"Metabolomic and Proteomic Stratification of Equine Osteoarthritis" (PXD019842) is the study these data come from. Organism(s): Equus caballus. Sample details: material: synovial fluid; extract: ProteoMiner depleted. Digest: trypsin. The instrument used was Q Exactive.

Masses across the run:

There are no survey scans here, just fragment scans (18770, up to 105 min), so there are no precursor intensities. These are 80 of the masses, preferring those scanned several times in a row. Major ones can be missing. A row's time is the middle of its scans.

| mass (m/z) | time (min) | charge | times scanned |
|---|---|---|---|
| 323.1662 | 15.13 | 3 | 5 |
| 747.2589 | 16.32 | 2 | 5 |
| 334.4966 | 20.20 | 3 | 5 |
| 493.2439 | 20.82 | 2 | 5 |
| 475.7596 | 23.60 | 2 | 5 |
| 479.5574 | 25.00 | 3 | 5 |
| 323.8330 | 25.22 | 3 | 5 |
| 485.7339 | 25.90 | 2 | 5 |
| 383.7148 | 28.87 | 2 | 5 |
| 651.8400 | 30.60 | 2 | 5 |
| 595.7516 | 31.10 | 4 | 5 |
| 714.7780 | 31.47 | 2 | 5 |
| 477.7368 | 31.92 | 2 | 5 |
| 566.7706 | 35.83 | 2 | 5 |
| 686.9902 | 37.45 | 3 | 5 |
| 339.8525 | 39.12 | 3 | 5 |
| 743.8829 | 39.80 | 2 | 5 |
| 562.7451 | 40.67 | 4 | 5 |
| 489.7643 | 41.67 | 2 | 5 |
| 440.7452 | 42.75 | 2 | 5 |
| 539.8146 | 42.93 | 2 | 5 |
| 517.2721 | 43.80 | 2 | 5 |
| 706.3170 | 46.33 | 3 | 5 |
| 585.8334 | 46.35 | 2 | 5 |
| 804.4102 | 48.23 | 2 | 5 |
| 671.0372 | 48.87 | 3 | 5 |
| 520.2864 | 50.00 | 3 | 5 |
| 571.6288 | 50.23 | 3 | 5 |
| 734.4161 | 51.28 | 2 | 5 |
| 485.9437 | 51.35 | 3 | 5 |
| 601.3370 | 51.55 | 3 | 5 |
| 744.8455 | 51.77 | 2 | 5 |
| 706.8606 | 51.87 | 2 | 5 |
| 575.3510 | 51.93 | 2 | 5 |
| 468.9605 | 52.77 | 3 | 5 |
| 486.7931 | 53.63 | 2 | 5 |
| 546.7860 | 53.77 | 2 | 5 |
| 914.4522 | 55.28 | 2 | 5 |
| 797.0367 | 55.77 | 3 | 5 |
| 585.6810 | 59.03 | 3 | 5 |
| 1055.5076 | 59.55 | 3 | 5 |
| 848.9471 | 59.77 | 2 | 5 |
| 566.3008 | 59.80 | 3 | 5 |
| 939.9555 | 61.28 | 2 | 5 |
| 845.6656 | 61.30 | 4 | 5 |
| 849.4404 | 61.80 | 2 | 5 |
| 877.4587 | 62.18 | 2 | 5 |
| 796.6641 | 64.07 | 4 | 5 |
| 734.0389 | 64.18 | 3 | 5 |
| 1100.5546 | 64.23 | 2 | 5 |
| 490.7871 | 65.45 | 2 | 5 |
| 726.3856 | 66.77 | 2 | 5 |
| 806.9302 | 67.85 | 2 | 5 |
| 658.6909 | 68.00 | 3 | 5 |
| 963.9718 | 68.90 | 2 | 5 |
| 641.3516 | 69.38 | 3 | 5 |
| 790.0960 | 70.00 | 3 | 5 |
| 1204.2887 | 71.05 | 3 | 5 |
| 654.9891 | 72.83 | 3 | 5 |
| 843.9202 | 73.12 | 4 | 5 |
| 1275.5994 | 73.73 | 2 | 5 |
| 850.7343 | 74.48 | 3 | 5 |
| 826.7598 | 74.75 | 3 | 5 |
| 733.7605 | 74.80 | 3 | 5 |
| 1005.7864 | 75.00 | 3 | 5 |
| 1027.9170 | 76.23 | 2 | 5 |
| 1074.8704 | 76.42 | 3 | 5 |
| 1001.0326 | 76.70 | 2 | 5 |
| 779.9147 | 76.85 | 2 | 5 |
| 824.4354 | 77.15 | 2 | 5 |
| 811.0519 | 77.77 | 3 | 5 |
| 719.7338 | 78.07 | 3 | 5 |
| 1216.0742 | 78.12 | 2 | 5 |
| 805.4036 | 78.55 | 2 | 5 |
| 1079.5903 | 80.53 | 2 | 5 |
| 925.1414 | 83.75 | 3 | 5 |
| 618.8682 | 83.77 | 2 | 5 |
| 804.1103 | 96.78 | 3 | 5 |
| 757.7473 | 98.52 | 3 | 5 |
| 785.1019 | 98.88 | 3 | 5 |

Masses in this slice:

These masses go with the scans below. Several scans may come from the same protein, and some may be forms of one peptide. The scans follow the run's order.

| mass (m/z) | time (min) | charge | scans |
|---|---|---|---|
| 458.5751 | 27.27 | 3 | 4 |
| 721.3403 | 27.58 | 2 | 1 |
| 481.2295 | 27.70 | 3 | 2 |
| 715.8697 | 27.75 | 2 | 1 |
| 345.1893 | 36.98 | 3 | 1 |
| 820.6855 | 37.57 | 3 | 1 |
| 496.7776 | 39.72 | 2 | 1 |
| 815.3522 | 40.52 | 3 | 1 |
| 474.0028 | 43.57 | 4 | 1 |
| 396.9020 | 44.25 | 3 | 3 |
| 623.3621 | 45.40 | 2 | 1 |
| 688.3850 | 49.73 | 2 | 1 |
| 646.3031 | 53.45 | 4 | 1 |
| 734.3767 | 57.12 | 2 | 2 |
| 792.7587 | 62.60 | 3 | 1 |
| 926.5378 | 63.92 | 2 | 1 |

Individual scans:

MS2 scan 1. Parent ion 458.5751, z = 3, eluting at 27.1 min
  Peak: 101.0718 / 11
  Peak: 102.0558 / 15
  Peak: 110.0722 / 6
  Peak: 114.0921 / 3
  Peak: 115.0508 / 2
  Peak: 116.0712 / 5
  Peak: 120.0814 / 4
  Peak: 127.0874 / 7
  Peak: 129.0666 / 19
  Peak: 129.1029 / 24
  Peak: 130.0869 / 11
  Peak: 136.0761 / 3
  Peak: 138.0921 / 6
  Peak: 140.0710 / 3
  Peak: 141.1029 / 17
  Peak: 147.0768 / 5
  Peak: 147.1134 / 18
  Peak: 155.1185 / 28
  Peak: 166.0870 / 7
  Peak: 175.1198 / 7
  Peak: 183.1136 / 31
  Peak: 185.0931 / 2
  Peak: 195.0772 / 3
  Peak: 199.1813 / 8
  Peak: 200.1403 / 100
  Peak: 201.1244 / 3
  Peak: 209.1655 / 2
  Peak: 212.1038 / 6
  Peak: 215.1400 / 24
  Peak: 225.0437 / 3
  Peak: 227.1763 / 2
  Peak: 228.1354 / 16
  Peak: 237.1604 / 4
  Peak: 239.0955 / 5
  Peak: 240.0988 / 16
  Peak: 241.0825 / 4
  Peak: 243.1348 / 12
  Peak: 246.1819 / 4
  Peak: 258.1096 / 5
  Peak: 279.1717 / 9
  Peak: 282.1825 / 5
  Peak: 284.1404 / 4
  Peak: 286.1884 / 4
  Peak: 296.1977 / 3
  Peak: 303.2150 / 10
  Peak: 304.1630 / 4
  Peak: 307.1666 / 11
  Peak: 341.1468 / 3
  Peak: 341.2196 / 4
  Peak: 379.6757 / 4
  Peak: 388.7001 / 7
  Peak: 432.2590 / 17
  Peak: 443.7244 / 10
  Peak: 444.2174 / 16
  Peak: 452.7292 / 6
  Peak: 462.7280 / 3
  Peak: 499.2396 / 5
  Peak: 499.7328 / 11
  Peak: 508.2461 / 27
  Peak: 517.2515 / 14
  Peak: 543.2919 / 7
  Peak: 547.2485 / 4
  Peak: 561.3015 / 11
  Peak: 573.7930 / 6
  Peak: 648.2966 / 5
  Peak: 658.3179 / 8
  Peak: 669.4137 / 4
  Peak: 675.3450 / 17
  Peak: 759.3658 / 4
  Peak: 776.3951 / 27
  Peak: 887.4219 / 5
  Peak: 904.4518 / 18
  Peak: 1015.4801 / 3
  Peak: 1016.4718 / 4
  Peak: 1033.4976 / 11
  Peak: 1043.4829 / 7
Rank 1: NLIEQTNEERK
Est. probability: 99%
Source protein: Clusterin (CLU, Q29482)
Annotation:
Q immonium: 101.0718
E immonium: 102.0558
y1-H2O+: 129.1029
y1-NH3+: 130.0869
y1+: 147.1134
int(LI-CO): 199.1813
a2+: 200.1403
int(IE-CO): 215.1400
int(LI): 227.1763
b2+: 228.1354
int(EQ-H2O): 240.0988
int(IE): 243.1348
int(EQ): 258.1096
y2-NH3+: 286.1884
y2+: 303.2150
b3+: 341.2196
y6++: 388.7001
y3+: 432.2590
y7-H2O++: 443.7244
y7-NH3++: 444.2174
y7++: 452.7292
y8-H2O++: 508.2461
y8++: 517.2515
y4-H2O+: 543.2919
y4+: 561.3015
y9++: 573.7930
y5-NH3+: 658.3179
y5+: 675.3450
y6-NH3+: 759.3658
y6+: 776.3951
y7-NH3+: 887.4219
y7+: 904.4518
y8-H2O+: 1015.4801
y8-NH3+: 1016.4718
y8+: 1033.4976

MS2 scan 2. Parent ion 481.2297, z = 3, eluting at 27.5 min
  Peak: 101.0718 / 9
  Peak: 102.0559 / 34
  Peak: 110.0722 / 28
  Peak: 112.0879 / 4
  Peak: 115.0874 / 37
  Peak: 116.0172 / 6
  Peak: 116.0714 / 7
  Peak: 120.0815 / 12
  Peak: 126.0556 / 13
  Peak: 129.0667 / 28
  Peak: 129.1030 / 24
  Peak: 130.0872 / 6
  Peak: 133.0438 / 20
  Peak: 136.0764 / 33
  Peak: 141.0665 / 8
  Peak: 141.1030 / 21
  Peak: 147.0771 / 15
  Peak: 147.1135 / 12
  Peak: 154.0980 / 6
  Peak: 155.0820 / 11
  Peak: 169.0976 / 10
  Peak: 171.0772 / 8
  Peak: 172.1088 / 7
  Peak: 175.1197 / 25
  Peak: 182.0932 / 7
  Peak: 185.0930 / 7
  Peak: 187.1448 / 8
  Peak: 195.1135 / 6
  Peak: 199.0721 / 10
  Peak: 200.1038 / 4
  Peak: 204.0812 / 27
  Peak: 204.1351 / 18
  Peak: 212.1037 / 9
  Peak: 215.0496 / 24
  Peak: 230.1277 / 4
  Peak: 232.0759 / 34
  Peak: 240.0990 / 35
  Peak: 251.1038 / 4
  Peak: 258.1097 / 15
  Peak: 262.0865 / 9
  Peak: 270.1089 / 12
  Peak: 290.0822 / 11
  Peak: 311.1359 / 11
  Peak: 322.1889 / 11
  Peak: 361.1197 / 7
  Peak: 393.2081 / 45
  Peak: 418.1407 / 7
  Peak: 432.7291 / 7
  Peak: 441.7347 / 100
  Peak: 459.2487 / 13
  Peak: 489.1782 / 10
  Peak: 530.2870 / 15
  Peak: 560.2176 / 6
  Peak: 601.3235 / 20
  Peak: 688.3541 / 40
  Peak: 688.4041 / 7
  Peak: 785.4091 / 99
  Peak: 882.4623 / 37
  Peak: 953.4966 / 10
Rank 1: AC(+57.02)EQAPPSAAHFR
Est. probability: 99%
Source protein: Cartilage intermediate layer protein (CILP, F7C2J3)
Annotation:
Q immonium: 101.0718
E immonium: 102.0559
H immonium: 110.0722
R-NH3 immonium: 112.0879
F immonium: 120.0815
C(cam) immonium: 133.0438
int(AP-CO): 141.1030
int(AP): 169.0976
int(QA-CO): 172.1088
y1+: 175.1197
int(PS): 185.0930
int(PP): 195.1135
int(QA): 200.1038
a2+: 204.0812
y3++: 230.1277
b2+: 232.0759
int(EQ-H2O): 240.0990
int(EQ): 258.1097
int(C(+57.02)E-CO): 262.0865
int(C(+57.02)E): 290.0822
y2+: 322.1889
b3+: 361.1197
y7++: 393.2081
int(C(+57.02)EQ): 418.1407
y8-H2O++: 432.7291
y8++: 441.7347
y3+: 459.2487
b4+: 489.1782
y4+: 530.2870
b5+: 560.2176
y5+: 601.3235
y6+: 688.3541
y7+: 785.4091
y8+: 882.4623
y9+: 953.4966

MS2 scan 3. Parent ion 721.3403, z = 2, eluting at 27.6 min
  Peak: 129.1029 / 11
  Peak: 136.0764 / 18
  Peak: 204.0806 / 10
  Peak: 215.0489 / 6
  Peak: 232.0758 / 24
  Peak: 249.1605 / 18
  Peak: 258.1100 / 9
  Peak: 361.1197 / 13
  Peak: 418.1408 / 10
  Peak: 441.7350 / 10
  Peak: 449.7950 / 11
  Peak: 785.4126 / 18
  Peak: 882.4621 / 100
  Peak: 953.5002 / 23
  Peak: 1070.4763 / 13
Same neutral mass as scan 2, in a different charge state and at about the same time. Recurring here: scan 2's b2+, b3+, y7+, y8+, y8++ and y9+.
Rank 1: AC(+57.02)EQAPPSAAHFR
Est. probability: 90%
Source protein: Cartilage intermediate layer protein (CILP, F7C2J3)
Annotation:
a2+: 204.0806
b2+: 232.0758
int(EQ): 258.1100
b3+: 361.1197
int(C(+57.02)EQ): 418.1408
y8++: 441.7350
y7+: 785.4126
y8+: 882.4621
y9+: 953.5002

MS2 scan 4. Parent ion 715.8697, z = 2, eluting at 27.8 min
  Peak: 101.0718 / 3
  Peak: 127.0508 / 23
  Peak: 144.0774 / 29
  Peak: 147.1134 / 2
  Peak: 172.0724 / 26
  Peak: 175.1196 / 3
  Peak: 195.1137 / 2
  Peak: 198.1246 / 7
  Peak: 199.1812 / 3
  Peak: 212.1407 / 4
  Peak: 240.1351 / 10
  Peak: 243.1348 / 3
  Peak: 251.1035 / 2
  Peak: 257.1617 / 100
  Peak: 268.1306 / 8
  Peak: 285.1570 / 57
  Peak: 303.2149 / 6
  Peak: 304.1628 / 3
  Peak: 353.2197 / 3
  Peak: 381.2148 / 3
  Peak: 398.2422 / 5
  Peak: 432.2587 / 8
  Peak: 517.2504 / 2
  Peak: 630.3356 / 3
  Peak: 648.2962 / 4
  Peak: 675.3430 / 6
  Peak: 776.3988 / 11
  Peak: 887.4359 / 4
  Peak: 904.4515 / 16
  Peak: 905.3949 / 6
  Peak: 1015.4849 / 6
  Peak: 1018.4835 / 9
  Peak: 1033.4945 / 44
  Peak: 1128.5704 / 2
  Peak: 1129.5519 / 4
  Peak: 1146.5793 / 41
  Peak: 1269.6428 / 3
Compared with scan 1, this peptide measures about 57.02 Da heavier. Recurring here: that scan's y1+, y2+, y3+, y5+, y6+, y7+, y8+ and y8++. Shifted by that mass: scan 1's b2+ to 285.1570, b3+ to 398.2422.
Rank 1: (+57.02)-NLIEQTNEERK
Est. probability: 60%
Could also be: something unlisted (40%)
Source protein: Clusterin (CLU, Q29482), if the peptide is right
Annotation:
Q immonium: 101.0718
a1+: 144.0774
y1+: 147.1134
b1+: 172.0724
int(IE): 243.1348
a2+: 257.1617
b2-NH3+: 268.1306
b2+: 285.1570
y2+: 303.2149
b3-NH3+: 381.2148
b3+: 398.2422
y3+: 432.2587
y8++: 517.2504
y10++: 630.3356
y5+: 675.3430
y6+: 776.3988
y7+: 904.4515
y8-H2O+: 1015.4849
y8+: 1033.4945
y9-H2O+: 1128.5704
y9-NH3+: 1129.5519
y9+: 1146.5793

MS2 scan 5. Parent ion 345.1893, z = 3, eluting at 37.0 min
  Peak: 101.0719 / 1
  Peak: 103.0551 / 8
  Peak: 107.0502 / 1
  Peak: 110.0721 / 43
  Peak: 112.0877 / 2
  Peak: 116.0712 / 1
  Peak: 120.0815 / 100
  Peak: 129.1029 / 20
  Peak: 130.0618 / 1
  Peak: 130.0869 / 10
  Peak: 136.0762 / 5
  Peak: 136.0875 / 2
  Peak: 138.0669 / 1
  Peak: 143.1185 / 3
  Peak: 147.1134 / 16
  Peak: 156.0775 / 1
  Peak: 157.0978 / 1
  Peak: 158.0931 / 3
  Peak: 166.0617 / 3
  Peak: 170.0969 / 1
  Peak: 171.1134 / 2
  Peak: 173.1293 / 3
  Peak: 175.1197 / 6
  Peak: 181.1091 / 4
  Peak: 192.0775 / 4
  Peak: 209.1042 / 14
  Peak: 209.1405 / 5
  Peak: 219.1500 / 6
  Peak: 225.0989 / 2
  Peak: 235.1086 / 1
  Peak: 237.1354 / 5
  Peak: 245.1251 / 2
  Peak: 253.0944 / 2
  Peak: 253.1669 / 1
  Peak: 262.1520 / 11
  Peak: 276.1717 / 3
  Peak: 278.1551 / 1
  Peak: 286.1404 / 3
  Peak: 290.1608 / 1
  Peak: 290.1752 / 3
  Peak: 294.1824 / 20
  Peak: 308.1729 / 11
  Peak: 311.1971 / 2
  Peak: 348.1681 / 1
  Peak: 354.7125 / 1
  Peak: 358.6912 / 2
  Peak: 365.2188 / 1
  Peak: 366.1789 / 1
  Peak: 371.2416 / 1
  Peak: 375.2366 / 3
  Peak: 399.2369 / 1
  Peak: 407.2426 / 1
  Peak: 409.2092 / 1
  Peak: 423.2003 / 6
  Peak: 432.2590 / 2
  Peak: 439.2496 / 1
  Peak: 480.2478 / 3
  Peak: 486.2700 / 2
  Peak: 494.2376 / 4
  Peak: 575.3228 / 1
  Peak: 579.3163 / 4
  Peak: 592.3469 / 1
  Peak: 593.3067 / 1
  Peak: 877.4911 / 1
Rank 1: FVAHVADFK
Est. probability: 99%
Source protein: Galectin-3-binding protein (LGALS3BP, A0A3Q2I8H8)
Annotation:
H immonium: 110.0721
F immonium: 120.0815
y1-H2O+: 129.1029
y1-NH3+: 130.0869
int(VA-CO): 143.1185
y1+: 147.1134
int(VA): 171.1134
int(AH-CO): 181.1091
int(AH): 209.1042
int(HV-CO): 209.1405
a2+: 219.1500
int(HV): 237.1354
y2-H2O+: 276.1717
int(VAD): 286.1404
y5++: 290.1608
y2+: 294.1824
int(VAH): 308.1729
y6++: 358.6912
int(VAHV): 407.2426
y3+: 409.2092
int(HVAD): 423.2003
y4+: 480.2478
y5+: 579.3163

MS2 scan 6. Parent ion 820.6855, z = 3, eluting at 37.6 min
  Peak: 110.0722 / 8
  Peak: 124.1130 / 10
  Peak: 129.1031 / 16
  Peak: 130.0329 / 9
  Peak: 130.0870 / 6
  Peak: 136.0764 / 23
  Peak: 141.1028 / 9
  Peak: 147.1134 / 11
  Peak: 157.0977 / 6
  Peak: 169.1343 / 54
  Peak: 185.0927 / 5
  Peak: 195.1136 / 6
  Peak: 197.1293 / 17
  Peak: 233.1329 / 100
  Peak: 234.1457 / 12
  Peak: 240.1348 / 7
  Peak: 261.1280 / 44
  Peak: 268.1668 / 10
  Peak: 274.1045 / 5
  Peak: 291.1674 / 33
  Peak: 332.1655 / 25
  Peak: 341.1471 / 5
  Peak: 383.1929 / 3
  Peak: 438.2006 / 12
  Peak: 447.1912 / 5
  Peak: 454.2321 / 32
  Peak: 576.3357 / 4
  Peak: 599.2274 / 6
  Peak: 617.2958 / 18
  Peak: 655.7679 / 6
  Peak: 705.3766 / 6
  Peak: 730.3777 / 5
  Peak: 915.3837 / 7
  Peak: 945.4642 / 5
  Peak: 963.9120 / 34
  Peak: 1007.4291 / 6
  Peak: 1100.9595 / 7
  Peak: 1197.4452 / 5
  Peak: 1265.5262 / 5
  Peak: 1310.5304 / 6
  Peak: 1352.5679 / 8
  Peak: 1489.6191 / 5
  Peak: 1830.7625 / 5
Rank 1: M(+15.99)LADSPPQDHSC(+57.02)C(+57.02)SGALYYGSK
Est. probability: 99%
Source protein: Inter-alpha-trypsin inhibitor heavy chain 2 (ITIH2, F7DAF6)
Annotation:
H immonium: 110.0722
y1-H2O+: 129.1031
y1-NH3+: 130.0870
Y immonium: 136.0764
y1+: 147.1134
int(SP-CO): 157.0977
int(SP): 185.0927
int(PP): 195.1136
b2-CH4SO+: 197.1293
a2+: 233.1329
y2+: 234.1457
b2+: 261.1280
b3-CH4SO+: 268.1668
int(ADS): 274.1045
y3+: 291.1674
b3+: 332.1655
int(PQD): 341.1471
b4-CH4SO+: 383.1929
int(PPQD): 438.2006
b4+: 447.1912
y4+: 454.2321
y5+: 617.2958
y6+: 730.3777
y16++: 915.3837
y9+: 945.4642
y17++: 963.9120
y18++: 1007.4291
y11+: 1265.5262
y12+: 1352.5679
y13+: 1489.6191

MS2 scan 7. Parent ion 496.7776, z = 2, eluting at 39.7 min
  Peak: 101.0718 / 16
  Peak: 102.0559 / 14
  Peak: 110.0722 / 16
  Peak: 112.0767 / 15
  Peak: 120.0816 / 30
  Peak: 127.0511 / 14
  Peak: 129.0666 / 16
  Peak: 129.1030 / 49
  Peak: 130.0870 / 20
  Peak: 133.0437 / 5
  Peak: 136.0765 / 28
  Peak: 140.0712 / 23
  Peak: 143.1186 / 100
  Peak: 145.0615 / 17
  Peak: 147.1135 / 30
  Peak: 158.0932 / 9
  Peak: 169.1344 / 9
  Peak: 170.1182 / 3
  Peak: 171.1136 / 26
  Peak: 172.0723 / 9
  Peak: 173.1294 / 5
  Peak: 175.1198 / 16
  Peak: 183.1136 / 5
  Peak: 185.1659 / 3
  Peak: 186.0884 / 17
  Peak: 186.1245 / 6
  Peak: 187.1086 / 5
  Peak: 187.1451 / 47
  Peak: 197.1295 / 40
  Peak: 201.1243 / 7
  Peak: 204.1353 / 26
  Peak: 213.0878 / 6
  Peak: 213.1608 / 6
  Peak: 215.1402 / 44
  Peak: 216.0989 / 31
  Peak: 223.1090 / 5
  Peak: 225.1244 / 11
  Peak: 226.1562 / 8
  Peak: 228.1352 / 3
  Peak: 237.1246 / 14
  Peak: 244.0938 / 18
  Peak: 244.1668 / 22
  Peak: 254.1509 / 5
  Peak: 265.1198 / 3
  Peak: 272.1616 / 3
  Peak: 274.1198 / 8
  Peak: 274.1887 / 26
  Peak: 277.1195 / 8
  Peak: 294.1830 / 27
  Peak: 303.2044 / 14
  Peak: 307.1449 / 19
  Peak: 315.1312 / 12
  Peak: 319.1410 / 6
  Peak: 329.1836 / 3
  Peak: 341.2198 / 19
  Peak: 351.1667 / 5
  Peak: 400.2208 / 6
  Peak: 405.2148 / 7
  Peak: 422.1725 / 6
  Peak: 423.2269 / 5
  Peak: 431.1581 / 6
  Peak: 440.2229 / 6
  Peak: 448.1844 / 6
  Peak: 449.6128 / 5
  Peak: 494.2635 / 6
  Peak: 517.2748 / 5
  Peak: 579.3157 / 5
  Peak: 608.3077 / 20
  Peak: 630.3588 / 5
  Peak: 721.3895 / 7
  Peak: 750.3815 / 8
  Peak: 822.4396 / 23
Rank 1: AVTINAEFK
Est. probability: 99%
Source protein: Cartilage intermediate layer protein (CILP, F7C2J3)
Annotation:
E immonium: 102.0559
F immonium: 120.0816
y1-H2O+: 129.1030
y1-NH3+: 130.0870
a2+: 143.1186
y1+: 147.1135
b2+: 171.1136
a3+: 244.1668
b3-H2O+: 254.1509
b3+: 272.1616
y2+: 294.1830
int(NAE): 315.1312
int(TIN): 329.1836
int(TINA): 400.2208
y3-H2O+: 405.2148
y3+: 423.2269
y4+: 494.2635
y5+: 608.3077
y6+: 721.3895
y7+: 822.4396

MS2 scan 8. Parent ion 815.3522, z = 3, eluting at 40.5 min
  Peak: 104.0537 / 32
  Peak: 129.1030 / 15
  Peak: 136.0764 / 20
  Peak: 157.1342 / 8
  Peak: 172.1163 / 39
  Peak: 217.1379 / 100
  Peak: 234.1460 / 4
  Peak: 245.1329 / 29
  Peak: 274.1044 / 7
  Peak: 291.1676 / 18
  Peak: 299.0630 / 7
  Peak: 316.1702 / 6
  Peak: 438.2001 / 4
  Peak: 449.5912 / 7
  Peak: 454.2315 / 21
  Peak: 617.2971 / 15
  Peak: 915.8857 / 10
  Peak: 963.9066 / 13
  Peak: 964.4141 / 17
Against scan 6, this peptide measures about 16.00 Da lighter. Shared peaks include that scan's y2+, y3+, y4+, y5+ and y17++. Shifted by that mass: that scan's b2+ to 245.1329, b3+ to 316.1702.
Rank 1: MLADSPPQDHSC(+57.02)C(+57.02)SGALYYGSK
Est. probability: 90%
Source protein: Inter-alpha-trypsin inhibitor heavy chain 2 (ITIH2, F7DAF6)
Annotation:
M immonium: 104.0537
y1-H2O+: 129.1030
Y immonium: 136.0764
a2+: 217.1379
y2+: 234.1460
b2+: 245.1329
int(ADS): 274.1044
y3+: 291.1676
b3+: 316.1702
int(PPQD): 438.2001
y4+: 454.2315
y5+: 617.2971
y17++: 963.9066
y17++ isotope: 964.4141

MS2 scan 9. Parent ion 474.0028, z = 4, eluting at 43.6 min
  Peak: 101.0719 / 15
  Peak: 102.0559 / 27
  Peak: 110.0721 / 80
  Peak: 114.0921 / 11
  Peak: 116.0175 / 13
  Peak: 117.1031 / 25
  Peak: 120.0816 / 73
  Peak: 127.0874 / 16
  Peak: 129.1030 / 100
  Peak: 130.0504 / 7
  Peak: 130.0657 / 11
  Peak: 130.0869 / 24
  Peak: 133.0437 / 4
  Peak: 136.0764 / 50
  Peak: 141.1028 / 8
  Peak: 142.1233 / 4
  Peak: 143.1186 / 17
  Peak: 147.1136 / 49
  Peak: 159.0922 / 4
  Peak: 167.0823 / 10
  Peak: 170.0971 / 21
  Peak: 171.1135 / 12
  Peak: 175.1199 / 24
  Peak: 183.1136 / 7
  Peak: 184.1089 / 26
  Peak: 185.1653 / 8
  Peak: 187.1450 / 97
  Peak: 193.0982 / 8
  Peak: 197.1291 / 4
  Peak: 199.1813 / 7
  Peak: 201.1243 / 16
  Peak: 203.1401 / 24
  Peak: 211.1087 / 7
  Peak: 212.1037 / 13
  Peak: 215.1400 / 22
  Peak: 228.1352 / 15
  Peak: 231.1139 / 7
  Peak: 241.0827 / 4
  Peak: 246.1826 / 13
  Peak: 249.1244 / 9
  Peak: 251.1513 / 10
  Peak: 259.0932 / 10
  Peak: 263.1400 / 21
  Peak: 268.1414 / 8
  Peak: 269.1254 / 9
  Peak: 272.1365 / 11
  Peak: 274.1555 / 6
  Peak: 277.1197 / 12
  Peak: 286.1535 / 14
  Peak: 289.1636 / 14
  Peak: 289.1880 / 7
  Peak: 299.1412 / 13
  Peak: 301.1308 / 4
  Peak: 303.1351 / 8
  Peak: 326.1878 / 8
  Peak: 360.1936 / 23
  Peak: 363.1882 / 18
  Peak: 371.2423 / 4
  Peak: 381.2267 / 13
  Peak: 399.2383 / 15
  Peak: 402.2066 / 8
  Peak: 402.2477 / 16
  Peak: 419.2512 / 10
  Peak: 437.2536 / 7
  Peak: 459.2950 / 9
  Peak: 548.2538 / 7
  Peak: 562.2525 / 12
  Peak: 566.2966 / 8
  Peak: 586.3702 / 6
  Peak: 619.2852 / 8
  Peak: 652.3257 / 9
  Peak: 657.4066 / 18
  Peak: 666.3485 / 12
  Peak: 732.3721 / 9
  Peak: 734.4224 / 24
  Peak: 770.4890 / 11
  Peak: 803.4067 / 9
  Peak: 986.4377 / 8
Rank 1: ERLPC(+57.02)SENHLALALNR
Est. probability: 99%
Source protein: Albumin (ALB, P35747)
Annotation:
a1+: 102.0559
H immonium: 110.0721
C(cam) immonium: 133.0437
y1+: 175.1199
b2-H2O+: 268.1414
b2-NH3+: 269.1254
y2-NH3+: 272.1365
b2+: 286.1535
y2+: 289.1636
a3+: 371.2423
b3-H2O+: 381.2267
b3+: 399.2383
y3+: 402.2477
b9++: 562.2525
y5+: 586.3702
y6+: 657.4066
y7+: 770.4890
b8+: 986.4377

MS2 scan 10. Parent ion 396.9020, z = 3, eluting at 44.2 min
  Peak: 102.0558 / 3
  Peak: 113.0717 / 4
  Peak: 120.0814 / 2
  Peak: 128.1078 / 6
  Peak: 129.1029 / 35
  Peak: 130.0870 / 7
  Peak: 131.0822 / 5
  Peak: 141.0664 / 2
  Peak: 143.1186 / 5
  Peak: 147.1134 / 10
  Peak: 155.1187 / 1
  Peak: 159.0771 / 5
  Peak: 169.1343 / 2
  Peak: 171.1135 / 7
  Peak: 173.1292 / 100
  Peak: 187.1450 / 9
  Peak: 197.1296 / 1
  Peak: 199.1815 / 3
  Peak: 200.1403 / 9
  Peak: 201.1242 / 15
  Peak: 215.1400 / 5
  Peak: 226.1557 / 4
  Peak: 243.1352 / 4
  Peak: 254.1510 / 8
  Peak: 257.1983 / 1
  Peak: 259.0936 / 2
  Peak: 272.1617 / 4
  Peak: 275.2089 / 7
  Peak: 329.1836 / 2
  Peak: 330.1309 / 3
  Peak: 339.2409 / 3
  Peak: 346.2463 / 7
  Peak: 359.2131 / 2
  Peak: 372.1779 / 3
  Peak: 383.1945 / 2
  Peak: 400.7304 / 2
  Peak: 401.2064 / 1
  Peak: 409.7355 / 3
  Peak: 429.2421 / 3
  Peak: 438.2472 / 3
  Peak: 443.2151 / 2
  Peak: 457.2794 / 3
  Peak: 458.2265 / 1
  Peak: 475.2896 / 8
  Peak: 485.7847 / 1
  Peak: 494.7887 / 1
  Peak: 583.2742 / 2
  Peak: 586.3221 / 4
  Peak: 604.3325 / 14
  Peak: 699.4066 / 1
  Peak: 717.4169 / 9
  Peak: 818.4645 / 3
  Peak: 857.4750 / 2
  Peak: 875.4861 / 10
Rank 1: SLLGTLEEAKK
Est. probability: 99%
Source protein: Clusterin (CLU, Q29482)
Annotation:
E immonium: 102.0558
y1-H2O+: 129.1029
y1-NH3+: 130.0870
int(GT-CO): 131.0822
int(GT-H2O): 141.0664
int(LG-CO): 143.1186
y1+: 147.1134
int(GT): 159.0771
int(LG): 171.1135
a2+: 173.1292
int(TL-CO): 187.1450
int(TL-H2O): 197.1296
int(AK): 200.1403
b2+: 201.1242
int(TL): 215.1400
int(LE): 243.1352
int(LGT-H2O): 254.1510
y2-H2O+: 257.1983
int(EE): 259.0936
int(LGT): 272.1617
y2+: 275.2089
int(EAK): 329.1836
int(EEA): 330.1309
y3+: 346.2463
y6++: 359.2131
int(LEE): 372.1779
y7-H2O++: 400.7304
int(GTLE): 401.2064
y7++: 409.7355
y8-H2O++: 429.2421
y8++: 438.2472
int(LEEA): 443.2151
y4-H2O+: 457.2794
int(EEAK): 458.2265
y4+: 475.2896
y9-H2O++: 485.7847
y9++: 494.7887
y5-H2O+: 586.3221
y5+: 604.3325
y6-H2O+: 699.4066
y6+: 717.4169
y7+: 818.4645
y8-H2O+: 857.4750
y8+: 875.4861

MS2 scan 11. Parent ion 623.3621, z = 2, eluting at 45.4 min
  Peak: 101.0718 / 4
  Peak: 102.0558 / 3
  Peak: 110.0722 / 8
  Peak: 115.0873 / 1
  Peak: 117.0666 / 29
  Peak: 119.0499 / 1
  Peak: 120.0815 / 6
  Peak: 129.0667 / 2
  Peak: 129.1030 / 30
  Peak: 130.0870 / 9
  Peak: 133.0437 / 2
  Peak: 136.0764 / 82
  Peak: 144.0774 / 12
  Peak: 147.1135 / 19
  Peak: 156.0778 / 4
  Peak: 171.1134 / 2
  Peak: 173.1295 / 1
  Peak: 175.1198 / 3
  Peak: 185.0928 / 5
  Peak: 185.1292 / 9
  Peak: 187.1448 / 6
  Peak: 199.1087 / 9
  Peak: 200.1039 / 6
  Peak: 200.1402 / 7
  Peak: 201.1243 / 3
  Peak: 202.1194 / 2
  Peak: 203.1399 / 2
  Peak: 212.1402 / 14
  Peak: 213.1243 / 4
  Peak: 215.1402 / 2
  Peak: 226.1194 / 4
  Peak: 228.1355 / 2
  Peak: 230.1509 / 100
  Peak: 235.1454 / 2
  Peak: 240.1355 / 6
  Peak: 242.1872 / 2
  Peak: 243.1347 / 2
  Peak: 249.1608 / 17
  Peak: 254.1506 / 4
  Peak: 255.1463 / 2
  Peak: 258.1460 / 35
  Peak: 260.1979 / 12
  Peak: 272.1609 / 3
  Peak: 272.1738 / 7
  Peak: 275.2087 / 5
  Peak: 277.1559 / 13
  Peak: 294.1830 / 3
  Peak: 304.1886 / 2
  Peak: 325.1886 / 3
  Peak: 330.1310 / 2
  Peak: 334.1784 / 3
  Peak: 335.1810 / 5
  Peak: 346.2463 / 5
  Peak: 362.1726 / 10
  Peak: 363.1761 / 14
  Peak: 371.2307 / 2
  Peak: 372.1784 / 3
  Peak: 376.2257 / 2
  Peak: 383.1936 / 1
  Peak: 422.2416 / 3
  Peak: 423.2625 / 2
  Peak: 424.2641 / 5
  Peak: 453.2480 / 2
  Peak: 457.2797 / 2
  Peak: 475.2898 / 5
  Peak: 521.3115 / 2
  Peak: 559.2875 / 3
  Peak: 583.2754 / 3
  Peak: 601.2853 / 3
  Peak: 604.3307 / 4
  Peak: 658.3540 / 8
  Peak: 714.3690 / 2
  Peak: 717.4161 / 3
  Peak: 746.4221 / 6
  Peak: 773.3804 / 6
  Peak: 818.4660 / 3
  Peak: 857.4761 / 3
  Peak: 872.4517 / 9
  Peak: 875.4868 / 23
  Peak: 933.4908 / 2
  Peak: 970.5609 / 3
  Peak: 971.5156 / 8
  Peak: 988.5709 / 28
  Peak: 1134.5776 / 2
Compared with scan 10, the neutral mass is about 57.03 Da heavier. Shared peaks include that scan's y1+, y2+, y3+, y4+, y5+, y6+, y7+ and y8+. Moved by the same mass: scan 10's b2+ to 258.1460.
Rank 1: (+57.02)-SLLGTLEEAKK
Est. probability: 60%
Could also be: something unlisted (40%)
Source protein: Clusterin (CLU, Q29482), if the peptide is right
Annotation:
E immonium: 102.0558
a1+: 117.0666
y1-H2O+: 129.1030
y1-NH3+: 130.0870
y1+: 147.1135
int(LG): 171.1134
int(TL-CO): 187.1448
int(AK): 200.1402
int(TL): 215.1402
a2+: 230.1509
b2-H2O+: 240.1355
int(LE): 243.1347
int(LGT-H2O): 254.1506
b2+: 258.1460
int(LGT): 272.1609
y2+: 275.2087
int(EEA): 330.1310
y3+: 346.2463
b3+: 371.2307
int(LEE): 372.1784
y4-H2O+: 457.2797
y4+: 475.2898
y5+: 604.3307
y6+: 717.4161
y7+: 818.4660
y8-H2O+: 857.4761
y8+: 875.4868
y9-H2O+: 970.5609
b9+: 971.5156
y9+: 988.5709

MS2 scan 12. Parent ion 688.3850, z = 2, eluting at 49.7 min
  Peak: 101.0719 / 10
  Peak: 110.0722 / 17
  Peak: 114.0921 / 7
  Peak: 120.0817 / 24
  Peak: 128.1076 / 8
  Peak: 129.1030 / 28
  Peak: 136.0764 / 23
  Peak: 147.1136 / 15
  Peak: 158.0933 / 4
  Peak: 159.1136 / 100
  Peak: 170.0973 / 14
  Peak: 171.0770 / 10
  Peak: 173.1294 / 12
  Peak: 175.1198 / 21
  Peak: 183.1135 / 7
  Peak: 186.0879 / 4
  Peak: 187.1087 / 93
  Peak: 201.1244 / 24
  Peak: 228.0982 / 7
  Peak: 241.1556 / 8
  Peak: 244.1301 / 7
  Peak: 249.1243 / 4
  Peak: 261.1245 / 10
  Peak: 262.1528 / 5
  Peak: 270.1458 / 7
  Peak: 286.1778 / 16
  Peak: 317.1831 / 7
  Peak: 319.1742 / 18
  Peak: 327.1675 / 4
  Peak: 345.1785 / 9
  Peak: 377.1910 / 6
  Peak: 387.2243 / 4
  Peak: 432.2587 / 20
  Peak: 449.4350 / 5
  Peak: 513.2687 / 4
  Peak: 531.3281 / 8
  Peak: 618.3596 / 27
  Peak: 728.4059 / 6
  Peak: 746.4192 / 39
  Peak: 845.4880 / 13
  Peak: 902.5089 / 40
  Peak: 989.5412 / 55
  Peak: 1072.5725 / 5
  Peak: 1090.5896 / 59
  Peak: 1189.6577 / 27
Rank 1: SVVTSGVQSVLGSR
Est. probability: 99%
Source protein: Perilipin 3 (PLIN3, A0A9L0SRM1)
Annotation:
Q immonium: 101.0719
y1-NH3+: 158.0933
a2+: 159.1136
int(VT-CO): 173.1294
y1+: 175.1198
int(VT-H2O): 183.1135
b2+: 187.1087
int(VT): 201.1244
int(SGV): 244.1301
y2+: 262.1528
b3+: 286.1778
y3+: 319.1742
int(VTSG): 345.1785
b4+: 387.2243
y4+: 432.2587
b6-H2O+: 513.2687
y5+: 531.3281
y6+: 618.3596
y7-H2O+: 728.4059
y7+: 746.4192
y8+: 845.4880
y9+: 902.5089
y10+: 989.5412
y11-H2O+: 1072.5725
y11+: 1090.5896
y12+: 1189.6577

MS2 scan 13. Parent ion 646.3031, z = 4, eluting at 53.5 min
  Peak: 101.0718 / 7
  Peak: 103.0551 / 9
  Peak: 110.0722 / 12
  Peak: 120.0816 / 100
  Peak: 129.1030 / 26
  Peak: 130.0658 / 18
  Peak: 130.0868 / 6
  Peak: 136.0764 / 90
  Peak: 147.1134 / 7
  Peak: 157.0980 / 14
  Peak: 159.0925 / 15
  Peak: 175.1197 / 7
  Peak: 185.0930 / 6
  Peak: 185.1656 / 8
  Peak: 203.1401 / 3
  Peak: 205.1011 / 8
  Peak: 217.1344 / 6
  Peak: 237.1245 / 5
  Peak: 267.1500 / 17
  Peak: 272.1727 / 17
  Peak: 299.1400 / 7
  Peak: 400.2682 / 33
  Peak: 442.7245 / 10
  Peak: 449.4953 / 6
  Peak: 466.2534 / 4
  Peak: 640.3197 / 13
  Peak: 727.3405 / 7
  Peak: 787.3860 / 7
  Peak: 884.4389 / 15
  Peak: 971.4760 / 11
Rank 1: FFTREPQDTYYYSPFSSPH(+57.02)R
Est. probability: 40%
Could also be: something unlisted (60%)
Source protein: Clusterin (CLU, Q29482), if the peptide is right
Annotation:
Q immonium: 101.0718
H immonium: 110.0722
F immonium: 120.0816
Y immonium: 136.0764
int(SP-CO): 157.0980
y1+: 175.1197
int(SP): 185.0930
a2+: 267.1500
y7++: 442.7245
y3+: 466.2534
y5+: 640.3197
y6+: 787.3860
y7+: 884.4389
y8+: 971.4760

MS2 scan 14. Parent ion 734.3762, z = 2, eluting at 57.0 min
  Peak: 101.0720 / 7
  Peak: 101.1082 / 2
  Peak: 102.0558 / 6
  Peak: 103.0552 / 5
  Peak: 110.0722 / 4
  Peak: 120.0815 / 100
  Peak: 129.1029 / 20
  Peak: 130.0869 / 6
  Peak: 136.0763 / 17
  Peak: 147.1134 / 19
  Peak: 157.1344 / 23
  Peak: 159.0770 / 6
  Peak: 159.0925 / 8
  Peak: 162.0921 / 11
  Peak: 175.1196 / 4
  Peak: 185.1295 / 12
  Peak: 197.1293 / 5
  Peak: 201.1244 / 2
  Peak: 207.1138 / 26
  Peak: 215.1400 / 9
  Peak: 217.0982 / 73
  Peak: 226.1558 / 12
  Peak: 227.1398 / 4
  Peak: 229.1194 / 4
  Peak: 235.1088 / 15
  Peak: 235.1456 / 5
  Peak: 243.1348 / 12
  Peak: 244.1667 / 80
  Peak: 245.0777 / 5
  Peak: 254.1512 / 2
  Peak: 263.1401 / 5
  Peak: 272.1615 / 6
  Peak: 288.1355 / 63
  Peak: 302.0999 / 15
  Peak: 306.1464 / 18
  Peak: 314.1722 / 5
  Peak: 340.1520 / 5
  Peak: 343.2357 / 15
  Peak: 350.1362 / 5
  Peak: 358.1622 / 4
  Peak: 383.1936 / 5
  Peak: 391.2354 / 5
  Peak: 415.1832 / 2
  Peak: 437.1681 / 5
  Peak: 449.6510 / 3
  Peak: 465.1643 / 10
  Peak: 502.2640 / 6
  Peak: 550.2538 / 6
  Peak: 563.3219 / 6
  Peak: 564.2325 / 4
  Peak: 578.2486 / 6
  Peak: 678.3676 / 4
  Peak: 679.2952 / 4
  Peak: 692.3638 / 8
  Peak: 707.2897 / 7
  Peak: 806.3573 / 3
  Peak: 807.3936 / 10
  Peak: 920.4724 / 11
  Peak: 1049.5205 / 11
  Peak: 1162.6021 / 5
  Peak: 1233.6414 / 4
Rank 1: FSALELDEGYVPK
Est. probability: 99%
Source protein: Albumin (ALB, P35747)
Annotation:
K immonium: 101.1082
E immonium: 102.0558
F immonium: 120.0815
y1-H2O+: 129.1029
y1-NH3+: 130.0869
Y immonium: 136.0763
y1+: 147.1134
int(AL-CO): 157.1344
int(SA): 159.0770
int(AL): 185.1295
int(VP): 197.1293
int(LD-CO): 201.1244
a2+: 207.1138
int(LE-CO): 215.1400
b2-H2O+: 217.0982
y2-H2O+: 226.1558
y2-NH3+: 227.1398
int(LD): 229.1194
b2+: 235.1088
int(YV-CO): 235.1456
int(LE): 243.1348
y2+: 244.1667
int(DE): 245.0777
int(SAL-H2O): 254.1512
int(YV): 263.1401
int(SAL): 272.1615
b3-H2O+: 288.1355
int(DEG): 302.0999
b3+: 306.1464
int(ALE): 314.1722
int(ELD-H2O): 340.1520
y3+: 343.2357
int(EGY): 350.1362
int(ELD): 358.1622
int(LDEG): 415.1832
int(DEGY): 465.1643
y5+: 563.3219
y6+: 692.3638
y7+: 807.3936
y8+: 920.4724
y9+: 1049.5205
y10+: 1162.6021
y11+: 1233.6414

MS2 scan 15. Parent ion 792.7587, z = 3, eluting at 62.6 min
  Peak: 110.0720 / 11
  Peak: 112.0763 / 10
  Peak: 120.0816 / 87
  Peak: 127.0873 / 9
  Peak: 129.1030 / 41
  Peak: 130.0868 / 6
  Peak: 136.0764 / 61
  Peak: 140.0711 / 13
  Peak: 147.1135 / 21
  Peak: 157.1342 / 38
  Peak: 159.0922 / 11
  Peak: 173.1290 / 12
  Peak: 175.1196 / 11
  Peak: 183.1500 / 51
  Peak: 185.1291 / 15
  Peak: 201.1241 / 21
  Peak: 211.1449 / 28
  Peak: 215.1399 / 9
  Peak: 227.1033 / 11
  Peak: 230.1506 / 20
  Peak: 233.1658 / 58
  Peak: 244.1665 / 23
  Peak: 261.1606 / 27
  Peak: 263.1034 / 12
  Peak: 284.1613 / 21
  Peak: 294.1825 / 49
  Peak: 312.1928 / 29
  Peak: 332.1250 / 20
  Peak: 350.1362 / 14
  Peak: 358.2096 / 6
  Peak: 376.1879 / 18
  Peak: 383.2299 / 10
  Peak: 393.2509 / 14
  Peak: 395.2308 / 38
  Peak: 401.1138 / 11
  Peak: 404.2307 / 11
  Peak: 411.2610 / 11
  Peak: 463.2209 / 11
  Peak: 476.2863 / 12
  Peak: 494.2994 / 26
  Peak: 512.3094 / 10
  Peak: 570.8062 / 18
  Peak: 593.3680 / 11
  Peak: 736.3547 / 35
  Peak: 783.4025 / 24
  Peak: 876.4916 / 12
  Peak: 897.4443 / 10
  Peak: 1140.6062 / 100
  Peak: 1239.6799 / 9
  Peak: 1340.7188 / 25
Rank 1: LFDSYPITVTVPEVVSRN(+0.98)NPK
Est. probability: 75%
Could also be: LFDSYPITVTVPEVVSRNN(+0.98)PK (5%); something unlisted (20%)
Localization is not certain.
Source protein: Clusterin (CLU, Q29482)
Annotation (first sequence):
F immonium: 120.0816
y1-H2O+: 129.1030
y1-NH3+: 130.0868
Y immonium: 136.0764
y1+: 147.1135
int(TV-CO): 173.1290
int(PI-CO): 183.1500
int(TV): 201.1241
int(PI): 211.1449
int(IT): 215.1399
int(PE): 227.1033
a2+: 233.1658
y2+: 244.1665
b2+: 261.1606
int(FD): 263.1034
int(PIT-H2O): 294.1825
int(PIT): 312.1928
int(FDS-H2O): 332.1250
int(FDS): 350.1362
y3+: 358.2096
b3+: 376.1879
int(PITV): 411.2610
b4+: 463.2209
int(PITVT): 512.3094
y10++: 570.8062
y10+: 1140.6062
y11+: 1239.6799
y12+: 1340.7188

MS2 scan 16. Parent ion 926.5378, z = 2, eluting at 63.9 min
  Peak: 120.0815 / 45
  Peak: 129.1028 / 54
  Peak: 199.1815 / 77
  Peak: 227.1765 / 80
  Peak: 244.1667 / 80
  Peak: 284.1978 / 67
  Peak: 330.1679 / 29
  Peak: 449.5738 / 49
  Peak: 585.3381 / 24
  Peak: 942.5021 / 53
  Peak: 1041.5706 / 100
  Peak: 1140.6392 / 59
Rank 1: LLGVDTLVVTNAAGGLNPK
Est. probability: 90%
Source protein: a variant or close relative of Purine nucleoside phosphorylase (LOC100072592, F7AZD1)
Annotation:
y1-H2O+: 129.1028
a2+: 199.1815
b2+: 227.1765
y2+: 244.1667
b3+: 284.1978
int(DTL): 330.1679
y6+: 585.3381
y10+: 942.5021
y11+: 1041.5706
y12+: 1140.6392

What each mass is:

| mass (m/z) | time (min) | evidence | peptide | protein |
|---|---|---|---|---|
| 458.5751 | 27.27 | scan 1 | NLIEQTNEERK | CLU |
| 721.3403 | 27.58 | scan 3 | AC(+57.02)EQAPPSAAHFR | CILP |
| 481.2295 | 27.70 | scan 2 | AC(+57.02)EQAPPSAAHFR | CILP |
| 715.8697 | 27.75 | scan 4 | (+57.02)-NLIEQTNEERK (uncertain) | CLU, if the peptide is right |
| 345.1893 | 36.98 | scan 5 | FVAHVADFK | LGALS3BP |
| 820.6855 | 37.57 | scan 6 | M(+15.99)LADSPPQDHSC(+57.02)C(+57.02)SGALYYGSK | ITIH2 |
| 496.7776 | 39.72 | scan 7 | AVTINAEFK | CILP |
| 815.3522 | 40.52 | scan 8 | MLADSPPQDHSC(+57.02)C(+57.02)SGALYYGSK | ITIH2 |
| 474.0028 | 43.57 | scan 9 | ERLPC(+57.02)SENHLALALNR | ALB |
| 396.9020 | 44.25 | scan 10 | SLLGTLEEAKK | CLU |
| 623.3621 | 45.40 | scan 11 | (+57.02)-SLLGTLEEAKK (uncertain) | CLU, if the peptide is right |
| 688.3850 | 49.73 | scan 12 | SVVTSGVQSVLGSR | PLIN3 |
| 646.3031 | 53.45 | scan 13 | FFTREPQDTYYYSPFSSPH(+57.02)R (only a guess) | CLU, if the peptide is right |
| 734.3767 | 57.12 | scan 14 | FSALELDEGYVPK | ALB |
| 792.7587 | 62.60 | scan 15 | LFDSYPITVTVPEVVSRN(+0.98)NPK (site uncertain) | CLU |
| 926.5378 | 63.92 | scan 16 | LLGVDTLVVTNAAGGLNPK | a variant or close relative of Purine nucleoside phosphorylase (F7AZD1) |

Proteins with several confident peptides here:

- Scans 1, 10 and 15: 3 peptides of Clusterin (CLU, Q29482). These scans cover residues 57-78 and 409-429 of its 449 residues. Scans 4, 11 and 13 may belong here too.
- Scans 2, 3 and 7: 2 peptides of Cartilage intermediate layer protein (CILP, F7C2J3). These scans cover residues 307-315 and 912-924 of its 1195 residues.
- Scans 9 and 14: 2 peptides of Albumin (ALB, P35747). These scans cover residues 467-482 and 511-523 of its 607 residues.